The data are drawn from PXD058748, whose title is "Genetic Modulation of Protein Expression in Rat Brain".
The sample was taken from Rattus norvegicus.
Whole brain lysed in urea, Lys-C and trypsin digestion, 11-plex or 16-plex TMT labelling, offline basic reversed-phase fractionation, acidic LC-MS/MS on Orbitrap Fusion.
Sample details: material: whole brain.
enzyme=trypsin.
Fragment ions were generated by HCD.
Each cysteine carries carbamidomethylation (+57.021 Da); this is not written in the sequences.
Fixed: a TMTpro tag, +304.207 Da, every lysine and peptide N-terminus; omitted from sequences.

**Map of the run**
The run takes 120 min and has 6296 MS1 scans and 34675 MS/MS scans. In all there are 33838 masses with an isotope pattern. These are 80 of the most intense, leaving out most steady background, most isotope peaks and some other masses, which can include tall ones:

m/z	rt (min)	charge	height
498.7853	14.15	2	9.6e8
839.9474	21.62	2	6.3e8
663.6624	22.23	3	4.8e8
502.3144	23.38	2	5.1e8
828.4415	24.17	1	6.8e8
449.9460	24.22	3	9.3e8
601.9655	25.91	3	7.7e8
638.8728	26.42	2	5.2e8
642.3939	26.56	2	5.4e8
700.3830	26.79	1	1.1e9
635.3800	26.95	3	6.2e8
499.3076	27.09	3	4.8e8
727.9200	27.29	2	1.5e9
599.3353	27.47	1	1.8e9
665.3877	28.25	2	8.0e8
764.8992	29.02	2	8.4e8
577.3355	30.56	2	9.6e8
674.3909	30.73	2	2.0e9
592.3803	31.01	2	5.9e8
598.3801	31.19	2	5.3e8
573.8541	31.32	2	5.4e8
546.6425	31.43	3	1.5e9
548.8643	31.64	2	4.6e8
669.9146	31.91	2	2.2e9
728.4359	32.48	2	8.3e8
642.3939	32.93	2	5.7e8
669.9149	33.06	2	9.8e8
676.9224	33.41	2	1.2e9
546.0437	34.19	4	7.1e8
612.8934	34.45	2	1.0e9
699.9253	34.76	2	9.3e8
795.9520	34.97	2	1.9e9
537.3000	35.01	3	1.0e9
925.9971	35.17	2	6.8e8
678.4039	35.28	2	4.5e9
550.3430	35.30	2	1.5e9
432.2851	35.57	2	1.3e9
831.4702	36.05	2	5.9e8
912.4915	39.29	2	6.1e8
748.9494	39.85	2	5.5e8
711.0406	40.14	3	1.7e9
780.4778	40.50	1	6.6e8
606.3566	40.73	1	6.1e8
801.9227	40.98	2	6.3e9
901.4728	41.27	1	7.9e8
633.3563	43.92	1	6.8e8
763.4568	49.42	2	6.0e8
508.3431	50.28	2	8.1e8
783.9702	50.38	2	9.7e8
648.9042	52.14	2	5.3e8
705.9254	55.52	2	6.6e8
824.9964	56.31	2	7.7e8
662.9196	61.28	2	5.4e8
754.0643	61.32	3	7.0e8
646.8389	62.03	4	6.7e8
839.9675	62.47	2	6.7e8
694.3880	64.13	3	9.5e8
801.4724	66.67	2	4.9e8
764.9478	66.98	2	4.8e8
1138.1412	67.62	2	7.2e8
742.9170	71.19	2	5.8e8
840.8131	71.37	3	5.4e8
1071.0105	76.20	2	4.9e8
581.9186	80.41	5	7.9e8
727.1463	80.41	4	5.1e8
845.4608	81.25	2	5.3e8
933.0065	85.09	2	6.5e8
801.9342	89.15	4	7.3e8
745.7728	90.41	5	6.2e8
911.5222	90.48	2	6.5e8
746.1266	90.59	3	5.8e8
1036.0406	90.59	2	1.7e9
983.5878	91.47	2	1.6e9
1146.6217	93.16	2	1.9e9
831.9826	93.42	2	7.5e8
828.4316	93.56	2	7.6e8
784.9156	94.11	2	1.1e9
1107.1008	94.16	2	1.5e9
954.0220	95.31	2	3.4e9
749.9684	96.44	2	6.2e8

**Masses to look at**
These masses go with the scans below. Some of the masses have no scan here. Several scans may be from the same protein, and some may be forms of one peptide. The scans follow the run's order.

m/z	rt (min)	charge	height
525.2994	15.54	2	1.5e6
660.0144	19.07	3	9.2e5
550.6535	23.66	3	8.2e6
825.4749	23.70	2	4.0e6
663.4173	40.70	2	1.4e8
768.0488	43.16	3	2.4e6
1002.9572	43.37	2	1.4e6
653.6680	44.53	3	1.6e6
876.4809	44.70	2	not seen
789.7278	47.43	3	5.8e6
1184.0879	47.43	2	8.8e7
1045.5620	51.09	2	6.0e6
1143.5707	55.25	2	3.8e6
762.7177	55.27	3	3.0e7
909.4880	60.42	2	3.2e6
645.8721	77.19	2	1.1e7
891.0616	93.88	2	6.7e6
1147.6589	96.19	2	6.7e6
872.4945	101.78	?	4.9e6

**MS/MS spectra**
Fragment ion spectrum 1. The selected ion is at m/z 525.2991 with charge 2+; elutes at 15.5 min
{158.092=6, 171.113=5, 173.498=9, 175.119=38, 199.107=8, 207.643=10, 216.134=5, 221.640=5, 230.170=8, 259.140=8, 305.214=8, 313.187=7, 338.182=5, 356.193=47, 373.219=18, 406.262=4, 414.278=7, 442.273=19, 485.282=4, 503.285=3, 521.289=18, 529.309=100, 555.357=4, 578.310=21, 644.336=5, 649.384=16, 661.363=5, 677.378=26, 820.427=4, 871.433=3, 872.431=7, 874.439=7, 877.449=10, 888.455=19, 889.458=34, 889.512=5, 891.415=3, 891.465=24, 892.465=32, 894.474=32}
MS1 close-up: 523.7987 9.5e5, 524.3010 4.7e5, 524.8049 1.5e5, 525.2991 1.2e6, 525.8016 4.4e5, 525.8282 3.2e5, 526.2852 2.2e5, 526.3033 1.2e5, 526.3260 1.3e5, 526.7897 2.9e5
What each peak is: 158.092 y(1)-NH3, 171.113 int. PT-CO, 175.119 y(1), 199.107 int. PT, 259.140 y(2)-NH3, 305.214 cleaved tag, 356.193 y(3)-NH3, 373.219 y(3), 406.262 b(1), 521.289 b(2), 529.309 y(5), 578.310 b(3), 644.336 y(6), 649.384 a(4), 677.378 b(4)
ID: TDGVPTR
Chance of being right: 95%

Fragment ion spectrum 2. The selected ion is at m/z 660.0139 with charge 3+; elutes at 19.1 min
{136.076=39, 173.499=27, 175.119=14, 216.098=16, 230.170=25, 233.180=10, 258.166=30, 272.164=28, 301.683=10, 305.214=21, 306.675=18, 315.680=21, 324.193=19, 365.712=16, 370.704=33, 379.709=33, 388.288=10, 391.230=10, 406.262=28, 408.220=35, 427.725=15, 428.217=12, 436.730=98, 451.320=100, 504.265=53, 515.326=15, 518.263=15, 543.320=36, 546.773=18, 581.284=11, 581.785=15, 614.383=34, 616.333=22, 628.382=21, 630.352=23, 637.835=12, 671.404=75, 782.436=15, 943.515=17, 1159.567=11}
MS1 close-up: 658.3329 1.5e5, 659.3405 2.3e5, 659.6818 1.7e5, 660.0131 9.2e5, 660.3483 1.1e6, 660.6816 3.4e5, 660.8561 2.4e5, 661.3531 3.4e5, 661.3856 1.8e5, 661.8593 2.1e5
What each peak is: 136.076 immonium Y, 216.098 int. SQ, 272.164 b(2)(2+), 305.214 cleaved tag, 306.675 b(3)-H2O(2+), 315.680 b(3)(2+), 370.704 b(4)-H2O(2+), 379.709 b(4)(2+), 406.262 b(1), 408.220 b(5)(2+), 427.725 b(6)-H2O(2+), 428.217 b(6)-NH3(2+), 436.730 b(6)(2+), 451.320 y(1), 515.326 a(2), 518.263 b(7)(2+), 543.320 b(2), 546.773 b(8)(2+), 581.284 b(9)-H2O(2+), 581.785 b(9)-H2O(2+) 13C, 614.383 y(2), 630.352 b(3), 671.404 y(3), 782.436 y(4)-NH3, 943.515 y(6)
ID: THSQGGYGSQGYK
Chance of being right: 99%

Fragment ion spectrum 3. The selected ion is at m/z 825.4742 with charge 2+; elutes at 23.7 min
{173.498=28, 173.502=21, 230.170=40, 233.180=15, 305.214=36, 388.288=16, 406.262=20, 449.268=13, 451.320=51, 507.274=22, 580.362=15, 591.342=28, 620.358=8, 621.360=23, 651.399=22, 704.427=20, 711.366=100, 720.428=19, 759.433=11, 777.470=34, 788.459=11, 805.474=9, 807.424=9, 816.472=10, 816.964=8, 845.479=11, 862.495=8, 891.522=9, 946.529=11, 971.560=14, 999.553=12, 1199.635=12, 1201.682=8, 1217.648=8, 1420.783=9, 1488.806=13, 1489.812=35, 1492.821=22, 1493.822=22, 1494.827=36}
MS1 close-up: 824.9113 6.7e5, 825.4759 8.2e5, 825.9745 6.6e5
What each peak is: 305.214 cleaved tag, 406.262 b(1), 451.320 y(1), 580.362 y(2), 591.342 b(3), 651.399 y(3), 704.427 b(4), 788.459 y(4), 805.474 b(5), 816.472 precursor-H2O(2+), 816.964 precursor-NH3(2+), 845.479 y(5), 862.495 b(6), 946.529 y(6), 971.560 a(7), 999.553 b(7), 1199.635 b(9)
ID: TANLTGHAEK
Chance of being right: 99%

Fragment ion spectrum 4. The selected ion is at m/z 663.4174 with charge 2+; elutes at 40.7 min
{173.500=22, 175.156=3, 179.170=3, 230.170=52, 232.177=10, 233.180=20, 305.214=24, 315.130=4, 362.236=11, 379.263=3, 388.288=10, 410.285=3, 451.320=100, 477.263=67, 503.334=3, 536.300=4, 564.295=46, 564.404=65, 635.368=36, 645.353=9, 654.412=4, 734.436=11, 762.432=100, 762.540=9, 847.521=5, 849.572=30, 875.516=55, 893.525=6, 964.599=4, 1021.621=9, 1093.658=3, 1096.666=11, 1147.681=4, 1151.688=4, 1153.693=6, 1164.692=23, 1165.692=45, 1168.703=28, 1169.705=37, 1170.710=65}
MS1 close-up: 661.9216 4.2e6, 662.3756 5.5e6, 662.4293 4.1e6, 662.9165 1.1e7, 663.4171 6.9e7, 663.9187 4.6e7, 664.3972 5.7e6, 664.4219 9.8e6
What each peak is: 305.214 cleaved tag, 362.236 b(1), 451.320 y(1), 477.263 b(2), 536.300 a(3), 564.295 b(3), 564.404 y(2), 645.353 b(4)-H2O, 654.412 precursor-H2O(2+), 734.436 a(5), 762.432 b(5), 762.540 y(4), 847.521 a(6), 849.572 y(5), 875.516 b(6), 964.599 y(6)
ID: GDSVVLK
Chance of being right: 95%

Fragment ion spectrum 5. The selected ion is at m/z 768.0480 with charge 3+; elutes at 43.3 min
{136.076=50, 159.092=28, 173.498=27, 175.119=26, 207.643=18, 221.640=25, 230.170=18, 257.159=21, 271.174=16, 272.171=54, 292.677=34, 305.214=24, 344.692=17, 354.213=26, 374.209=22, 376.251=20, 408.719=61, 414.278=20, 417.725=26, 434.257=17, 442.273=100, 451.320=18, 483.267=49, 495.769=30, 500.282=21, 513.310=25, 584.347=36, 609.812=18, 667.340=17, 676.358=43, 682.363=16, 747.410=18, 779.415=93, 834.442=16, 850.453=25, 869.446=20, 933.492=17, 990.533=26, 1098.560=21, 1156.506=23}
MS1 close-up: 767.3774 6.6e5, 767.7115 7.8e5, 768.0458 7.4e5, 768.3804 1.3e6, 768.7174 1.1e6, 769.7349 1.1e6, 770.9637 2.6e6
What each peak is: 136.076 immonium Y, 159.092 immonium W, 175.119 y(1), 221.640 b(1)(2+), 257.159 b(2)(2+), 292.677 b(3)(2+), 305.214 cleaved tag, 374.209 b(4)(2+), 408.719 b(5)-H2O(2+), 414.278 a(1), 417.725 b(5)(2+), 442.273 b(1), 483.267 y(5), 495.769 b(7)(2+), 513.310 b(2), 584.347 b(3), 682.363 y(8), 747.410 b(4), 779.415 y(9), 834.442 b(5), 850.453 y(10), 933.492 y(11)-CH4SO, 990.533 b(7)
ID: HAAYSVGWEM[Oxidation]APAGAPGPGR
Chance of being right: 99%

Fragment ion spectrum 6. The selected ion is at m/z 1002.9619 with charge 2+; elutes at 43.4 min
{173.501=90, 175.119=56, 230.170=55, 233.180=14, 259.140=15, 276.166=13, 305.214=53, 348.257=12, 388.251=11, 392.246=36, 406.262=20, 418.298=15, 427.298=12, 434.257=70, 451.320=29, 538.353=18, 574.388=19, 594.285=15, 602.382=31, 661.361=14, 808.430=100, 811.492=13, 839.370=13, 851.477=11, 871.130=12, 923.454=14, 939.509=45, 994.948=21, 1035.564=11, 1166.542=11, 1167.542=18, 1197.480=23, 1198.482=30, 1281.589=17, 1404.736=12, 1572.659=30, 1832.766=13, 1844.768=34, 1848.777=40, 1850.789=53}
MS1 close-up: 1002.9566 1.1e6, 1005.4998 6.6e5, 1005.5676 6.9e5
What each peak is: 175.119 y(1), 259.140 y(2)-NH3, 276.166 y(2), 305.214 cleaved tag, 406.262 a(1), 434.257 b(1), 594.285 b(2), 661.361 y(6), 808.430 y(7), 839.370 b(4), 923.454 y(8), 1166.542 y(11), 1197.480 b(8), 1198.482 b(8) 13C
ID: ECMNGGEDFASQVTR
Chance of being right: 90%

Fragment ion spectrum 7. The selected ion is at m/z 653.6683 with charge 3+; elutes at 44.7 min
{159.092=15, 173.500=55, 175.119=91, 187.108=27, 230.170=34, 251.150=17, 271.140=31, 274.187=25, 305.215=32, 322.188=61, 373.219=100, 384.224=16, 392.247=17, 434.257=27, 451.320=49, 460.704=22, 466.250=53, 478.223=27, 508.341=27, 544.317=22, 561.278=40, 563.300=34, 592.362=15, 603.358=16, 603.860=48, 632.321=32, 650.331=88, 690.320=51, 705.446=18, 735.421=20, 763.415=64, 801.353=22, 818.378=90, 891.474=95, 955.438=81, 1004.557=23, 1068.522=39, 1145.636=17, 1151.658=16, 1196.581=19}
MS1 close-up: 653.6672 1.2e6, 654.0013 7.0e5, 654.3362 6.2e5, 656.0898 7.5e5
What each peak is: 159.092 immonium W, 175.119 y(1), 251.150 int. LH, 305.215 cleaved tag, 434.257 b(1), 478.223 y(7)(2+), 561.278 y(4), 563.300 b(2), 632.321 b(3)-H2O, 650.331 b(3), 690.320 y(5), 735.421 a(4), 763.415 b(4), 801.353 y(6)-NH3, 818.378 y(6), 891.474 b(5), 955.438 y(7), 1004.557 b(6), 1068.522 y(8), 1196.581 y(9)
ID: EESLQLHQEAWER
Chance of being right: 99%

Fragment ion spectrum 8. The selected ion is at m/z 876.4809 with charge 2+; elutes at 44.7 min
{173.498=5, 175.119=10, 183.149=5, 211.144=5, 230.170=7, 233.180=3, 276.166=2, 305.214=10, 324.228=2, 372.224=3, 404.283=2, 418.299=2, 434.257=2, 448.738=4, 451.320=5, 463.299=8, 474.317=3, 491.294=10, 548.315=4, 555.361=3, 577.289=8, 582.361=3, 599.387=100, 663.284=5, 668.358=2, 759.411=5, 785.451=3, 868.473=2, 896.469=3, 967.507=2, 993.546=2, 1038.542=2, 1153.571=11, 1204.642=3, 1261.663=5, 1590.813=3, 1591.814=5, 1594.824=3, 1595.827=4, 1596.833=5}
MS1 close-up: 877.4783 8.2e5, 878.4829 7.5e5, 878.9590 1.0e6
What each peak is: 175.119 y(1), 183.149 int. PI-CO, 211.144 int. PI, 276.166 y(2), 305.214 cleaved tag, 324.228 int. PII, 372.224 y(3)-NH3, 463.299 a(1), 491.294 b(1), 548.315 b(2), 577.289 b(8)(2+), 582.361 y(5)-NH3, 599.387 y(5), 759.411 b(4), 785.451 y(7), 868.473 a(5), 896.469 b(5), 967.507 b(6), 993.546 y(9), 1038.542 b(7), 1153.571 b(8), 1204.642 y(11), 1261.663 y(12)
ID: WGPNHAADPIITR
Chance of being right: 99%

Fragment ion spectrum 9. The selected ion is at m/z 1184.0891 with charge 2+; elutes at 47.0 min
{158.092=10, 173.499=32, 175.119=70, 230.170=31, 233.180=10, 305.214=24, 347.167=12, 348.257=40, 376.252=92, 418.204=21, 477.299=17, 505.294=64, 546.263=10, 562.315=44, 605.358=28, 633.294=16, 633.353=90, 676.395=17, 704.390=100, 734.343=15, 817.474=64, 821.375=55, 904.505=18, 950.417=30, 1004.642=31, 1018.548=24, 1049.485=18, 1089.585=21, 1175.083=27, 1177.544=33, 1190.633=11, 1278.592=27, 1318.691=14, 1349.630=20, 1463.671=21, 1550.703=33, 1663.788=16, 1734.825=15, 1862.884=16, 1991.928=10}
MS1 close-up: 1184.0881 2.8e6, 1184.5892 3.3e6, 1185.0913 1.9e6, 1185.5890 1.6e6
What each peak is: 158.092 y(1)-NH3, 175.119 y(1), 305.214 cleaved tag, 347.167 y(3), 348.257 a(1), 376.252 b(1), 418.204 y(4), 477.299 a(2), 505.294 b(2), 546.263 y(5), 562.315 b(3), 605.358 a(4), 633.294 y(6), 633.353 b(4), 676.395 a(5), 704.390 b(5), 734.343 y(7), 817.474 b(6), 821.375 y(8), 904.505 b(7), 950.417 y(9), 1018.548 b(8), 1049.485 y(10), 1089.585 b(9), 1175.083 precursor-H2O(2+), 1177.544 y(12), 1190.633 b(10), 1278.592 y(13), 1318.691 b(12), 1349.630 y(14), 1463.671 y(15), 1550.703 y(16), 1663.788 y(17), 1734.825 y(18), 1862.884 y(20), 1991.928 y(21)
ID: AEGAALSNATGAVESTSQAGDR
Chance of being right: 99%

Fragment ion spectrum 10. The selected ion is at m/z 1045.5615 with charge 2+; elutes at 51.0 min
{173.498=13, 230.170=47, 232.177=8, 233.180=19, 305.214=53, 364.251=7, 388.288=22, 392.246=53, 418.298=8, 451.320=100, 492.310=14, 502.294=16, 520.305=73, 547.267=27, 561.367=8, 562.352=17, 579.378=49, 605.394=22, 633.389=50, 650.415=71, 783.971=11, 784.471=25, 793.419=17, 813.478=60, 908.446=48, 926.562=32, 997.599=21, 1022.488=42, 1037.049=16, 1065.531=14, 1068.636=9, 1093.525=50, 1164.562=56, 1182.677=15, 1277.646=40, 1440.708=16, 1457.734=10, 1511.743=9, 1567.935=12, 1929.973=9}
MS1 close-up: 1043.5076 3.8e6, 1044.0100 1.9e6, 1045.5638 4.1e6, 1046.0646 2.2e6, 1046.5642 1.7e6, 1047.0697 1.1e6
What each peak is: 305.214 cleaved tag, 364.251 a(1), 392.246 b(1), 451.320 y(1), 492.310 a(2), 502.294 b(2)-H2O, 520.305 b(2), 561.367 y(2)-H2O, 562.352 y(2)-NH3, 579.378 y(2), 605.394 a(3), 633.389 b(3), 650.415 y(3), 793.419 b(4), 813.478 y(4), 908.446 b(5), 926.562 y(5), 997.599 y(6), 1022.488 b(6), 1037.049 precursor-NH3(2+), 1065.531 a(7), 1068.636 y(7), 1093.525 b(7), 1164.562 b(8), 1182.677 y(8), 1277.646 b(9), 1440.708 b(10), 1457.734 y(10), 1511.743 b(11)
ID: SQICDNAALYAQK
Chance of being right: 99%

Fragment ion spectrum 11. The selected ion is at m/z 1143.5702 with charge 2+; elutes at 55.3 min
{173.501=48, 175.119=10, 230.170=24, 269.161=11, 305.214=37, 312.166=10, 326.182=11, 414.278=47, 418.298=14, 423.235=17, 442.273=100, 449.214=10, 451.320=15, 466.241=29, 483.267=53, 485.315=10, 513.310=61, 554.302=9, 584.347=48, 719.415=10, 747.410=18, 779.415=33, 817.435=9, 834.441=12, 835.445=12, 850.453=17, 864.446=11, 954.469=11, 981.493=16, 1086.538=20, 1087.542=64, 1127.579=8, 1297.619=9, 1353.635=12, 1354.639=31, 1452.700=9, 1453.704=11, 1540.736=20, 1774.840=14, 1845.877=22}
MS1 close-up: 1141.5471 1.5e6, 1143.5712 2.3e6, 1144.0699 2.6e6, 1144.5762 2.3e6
Compared with scan 5, this peptide measures about 16.00 Da lighter. Shared peaks include that scan's b(2), b(3), b(4), b(5), y(1), y(5), y(9) and y(10).
What each peak is: 175.119 y(1), 305.214 cleaved tag, 312.166 y(3)-NH3, 414.278 a(1), 442.273 b(1), 466.241 y(5)-NH3, 483.267 y(5), 485.315 a(2), 513.310 b(2), 554.302 y(6), 584.347 b(3), 719.415 a(4), 747.410 b(4), 779.415 y(9), 834.441 b(5), 835.445 b(5) 13C, 850.453 y(10), 981.493 y(11), 1353.635 y(14), 1452.700 y(15), 1453.704 y(15) 13C
ID: HAAYSVGWEMAPAGAPGPGR
Chance of being right: 99%

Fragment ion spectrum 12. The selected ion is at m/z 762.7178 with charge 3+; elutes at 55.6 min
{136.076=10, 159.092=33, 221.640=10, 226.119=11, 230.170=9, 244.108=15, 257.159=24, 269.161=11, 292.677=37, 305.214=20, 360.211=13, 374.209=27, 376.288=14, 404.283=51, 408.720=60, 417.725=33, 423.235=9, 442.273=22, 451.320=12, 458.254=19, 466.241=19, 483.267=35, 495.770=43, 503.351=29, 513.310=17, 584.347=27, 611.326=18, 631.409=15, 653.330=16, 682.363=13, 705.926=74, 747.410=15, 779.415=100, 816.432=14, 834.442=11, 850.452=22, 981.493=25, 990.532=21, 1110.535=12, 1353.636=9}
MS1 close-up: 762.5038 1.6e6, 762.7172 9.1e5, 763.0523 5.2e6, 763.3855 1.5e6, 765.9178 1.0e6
The same neutral mass as scan 11, in a different charge state and at about the same time. The peaks in common include that scan's b(3), b(4), b(5), y(5), y(9), y(10), y(11) and y(14).
What each peak is: 136.076 immonium Y, 159.092 immonium W, 221.640 b(1)(2+), 226.119 int. PAG, 244.108 int. GW, 257.159 b(2)(2+), 292.677 b(3)(2+), 305.214 cleaved tag, 374.209 b(4)(2+), 408.720 b(5)-H2O(2+), 417.725 b(5)(2+), 442.273 b(1), 458.254 b(6)-H2O(2+), 466.241 y(5)-NH3, 483.267 y(5), 495.770 b(7)(2+), 513.310 b(2), 584.347 b(3), 611.326 y(7), 653.330 b(9)(2+), 682.363 y(8), 747.410 b(4), 779.415 y(9), 816.432 b(5)-H2O, 834.442 b(5), 850.452 y(10), 981.493 y(11), 990.532 b(7), 1110.535 y(12), 1353.636 y(14)
ID: HAAYSVGWEMAPAGAPGPGR
Chance of being right: 99%

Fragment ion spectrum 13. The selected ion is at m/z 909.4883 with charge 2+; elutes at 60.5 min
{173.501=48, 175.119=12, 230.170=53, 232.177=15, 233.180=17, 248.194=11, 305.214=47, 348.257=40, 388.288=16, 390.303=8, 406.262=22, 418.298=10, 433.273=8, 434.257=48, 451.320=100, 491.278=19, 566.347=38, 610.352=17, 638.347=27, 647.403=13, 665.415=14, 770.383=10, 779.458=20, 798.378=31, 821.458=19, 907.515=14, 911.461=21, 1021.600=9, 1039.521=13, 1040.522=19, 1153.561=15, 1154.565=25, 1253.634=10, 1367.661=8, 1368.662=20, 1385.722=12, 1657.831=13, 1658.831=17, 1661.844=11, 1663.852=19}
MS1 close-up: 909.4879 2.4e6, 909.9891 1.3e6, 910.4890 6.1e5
What each peak is: 305.214 cleaved tag, 406.262 a(1), 434.257 b(1), 451.320 y(1), 491.278 b(2), 566.347 y(2), 610.352 a(3), 638.347 b(3), 647.403 y(3)-H2O, 665.415 y(3), 770.383 a(4), 779.458 y(4), 798.378 b(4), 907.515 y(5), 911.461 b(5), 1039.521 b(6), 1153.561 b(7), 1367.661 b(9)
ID: EGFCLQNVDK
Chance of being right: 99%

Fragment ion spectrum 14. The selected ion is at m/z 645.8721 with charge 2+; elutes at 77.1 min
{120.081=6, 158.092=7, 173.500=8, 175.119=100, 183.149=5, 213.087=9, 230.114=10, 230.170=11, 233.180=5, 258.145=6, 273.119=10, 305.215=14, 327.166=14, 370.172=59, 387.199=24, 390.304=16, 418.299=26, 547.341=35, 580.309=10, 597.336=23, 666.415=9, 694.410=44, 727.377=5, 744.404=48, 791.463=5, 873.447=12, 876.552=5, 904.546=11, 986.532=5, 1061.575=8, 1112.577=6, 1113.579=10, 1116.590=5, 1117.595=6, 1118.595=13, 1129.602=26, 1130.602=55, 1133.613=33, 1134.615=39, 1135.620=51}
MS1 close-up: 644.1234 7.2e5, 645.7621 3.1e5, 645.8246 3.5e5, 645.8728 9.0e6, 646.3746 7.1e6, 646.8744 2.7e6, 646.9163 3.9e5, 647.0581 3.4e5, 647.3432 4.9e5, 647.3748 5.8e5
What each peak is: 120.081 immonium F, 158.092 y(1)-NH3, 175.119 y(1), 213.087 int. PD, 273.119 y(2)-NH3, 305.215 cleaved tag, 370.172 y(3)-NH3, 387.199 y(3), 390.304 a(1), 418.299 b(1), 547.341 b(2), 580.309 y(5)-NH3, 597.336 y(5), 666.415 a(3), 694.410 b(3), 727.377 y(6)-NH3, 744.404 y(6), 791.463 b(4), 873.447 y(7), 876.552 a(5), 904.546 b(5)
ID: IEFPLPDR
Chance of being right: 99%

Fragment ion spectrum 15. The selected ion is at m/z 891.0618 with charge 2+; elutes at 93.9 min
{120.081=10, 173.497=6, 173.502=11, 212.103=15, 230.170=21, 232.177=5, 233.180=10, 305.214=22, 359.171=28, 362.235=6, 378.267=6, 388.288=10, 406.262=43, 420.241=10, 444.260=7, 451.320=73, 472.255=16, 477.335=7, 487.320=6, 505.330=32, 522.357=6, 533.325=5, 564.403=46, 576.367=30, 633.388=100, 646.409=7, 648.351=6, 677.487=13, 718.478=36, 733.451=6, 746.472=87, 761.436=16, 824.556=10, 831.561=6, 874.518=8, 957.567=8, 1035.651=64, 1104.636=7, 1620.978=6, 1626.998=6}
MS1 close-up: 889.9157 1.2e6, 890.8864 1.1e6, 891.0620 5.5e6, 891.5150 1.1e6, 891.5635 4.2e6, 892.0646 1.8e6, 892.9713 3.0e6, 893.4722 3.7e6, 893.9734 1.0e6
What each peak is: 120.081 immonium F, 212.103 int. PN, 305.214 cleaved tag, 359.171 int. PNF, 378.267 a(1), 406.262 b(1), 451.320 y(1), 472.255 int. IPNF, 477.335 a(2), 487.320 b(2)-H2O, 505.330 b(2), 564.403 y(2), 576.367 b(3), 633.388 b(4), 677.487 y(3), 718.478 a(5), 746.472 b(5), 824.556 y(4), 957.567 b(7), 1035.651 y(6), 1104.636 b(8)
ID: TVAGIPNFILK
Chance of being right: 99%
Another precursor seems to contribute: VEDIILEHSVTDGLLGPGAK, charge 3, m/z 891.18; its peaks: 522.357 y(2), 533.325 b(2), 648.351 b(3), 733.451 y(5), 761.436 b(4), 874.518 b(5)

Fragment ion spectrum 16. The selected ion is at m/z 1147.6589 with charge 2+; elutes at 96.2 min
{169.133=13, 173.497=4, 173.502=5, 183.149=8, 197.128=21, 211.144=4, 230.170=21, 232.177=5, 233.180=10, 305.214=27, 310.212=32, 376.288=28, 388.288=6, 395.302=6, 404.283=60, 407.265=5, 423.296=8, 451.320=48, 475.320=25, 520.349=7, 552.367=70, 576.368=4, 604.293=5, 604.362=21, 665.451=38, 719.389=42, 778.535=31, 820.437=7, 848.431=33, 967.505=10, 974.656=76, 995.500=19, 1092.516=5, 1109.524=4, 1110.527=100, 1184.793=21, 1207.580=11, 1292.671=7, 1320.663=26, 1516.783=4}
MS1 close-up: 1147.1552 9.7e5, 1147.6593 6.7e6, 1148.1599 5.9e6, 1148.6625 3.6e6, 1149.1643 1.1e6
What each peak is: 169.133 int. PV-CO, 183.149 int. PI-CO, 197.128 int. PV, 211.144 int. PI, 305.214 cleaved tag, 310.212 int. IPV, 376.288 a(1), 404.283 b(1), 407.265 int. PIPV, 423.296 int. IPVL, 451.320 y(1), 475.320 b(2), 520.349 int. PIPVL, 552.367 y(2), 576.368 a(3), 604.362 b(3), 665.451 y(3), 719.389 b(4), 778.535 y(4), 820.437 a(5), 848.431 b(5), 967.505 a(6), 974.656 y(6), 995.500 b(6), 1092.516 b(7)-H2O, 1110.527 b(7), 1184.793 y(8), 1207.580 b(8), 1292.671 a(9), 1320.663 b(9), 1516.783 b(11)
ID: VAEDEFDPIPVLITK
Chance of being right: 99%

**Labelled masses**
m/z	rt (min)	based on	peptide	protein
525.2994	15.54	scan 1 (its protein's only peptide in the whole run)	TDGVPTR	Ig-like domain-containing protein (A0A8I6G8P8) (rests on one peptide)
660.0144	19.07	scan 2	THSQGGYGSQGYK	Farsa
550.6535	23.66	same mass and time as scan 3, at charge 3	TANLTGHAEK	Rps6ka5
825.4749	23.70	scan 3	TANLTGHAEK	Rps6ka5
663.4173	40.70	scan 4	GDSVVLK	Igsf8
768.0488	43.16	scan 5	HAAYSVGWEM[Oxidation]APAGAPGPGR	Igsf8
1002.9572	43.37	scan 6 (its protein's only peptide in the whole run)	ECMNGGEDFASQVTR	Astn1 (rests on one peptide)
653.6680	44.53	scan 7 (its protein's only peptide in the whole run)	EESLQLHQEAWER	Upf2 (rests on one peptide)
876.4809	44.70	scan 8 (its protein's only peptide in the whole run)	WGPNHAADPIITR	Nudt9 (rests on one peptide)
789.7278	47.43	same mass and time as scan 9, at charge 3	AEGAALSNATGAVESTSQAGDR	Pacsin1
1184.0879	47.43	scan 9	AEGAALSNATGAVESTSQAGDR	Pacsin1
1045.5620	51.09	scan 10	SQICDNAALYAQK	Cse1l
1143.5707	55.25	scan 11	HAAYSVGWEMAPAGAPGPGR	Igsf8
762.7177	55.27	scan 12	HAAYSVGWEMAPAGAPGPGR	Igsf8
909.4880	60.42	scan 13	EGFCLQNVDK	Rps6ka5
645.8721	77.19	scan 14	IEFPLPDR	Psmc4
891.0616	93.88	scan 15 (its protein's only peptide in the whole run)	TVAGIPNFILK	Focad (rests on one peptide)
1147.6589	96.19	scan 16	VAEDEFDPIPVLITK	Aak1
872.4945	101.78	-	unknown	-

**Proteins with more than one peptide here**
- Scans 3 and 13: 2 peptides of Ribosomal protein S6 kinase (Rps6ka5, D3ZY17). These scans cover residues 33-42 and 756-765 of its 827 residues.
- Scans 4, 5, 11 and 12: 2 peptides of Immunoglobulin superfamily member 8 (Igsf8, A0A8I6ANQ3). These scans cover residues 155-161 and 386-405 of its 661 residues.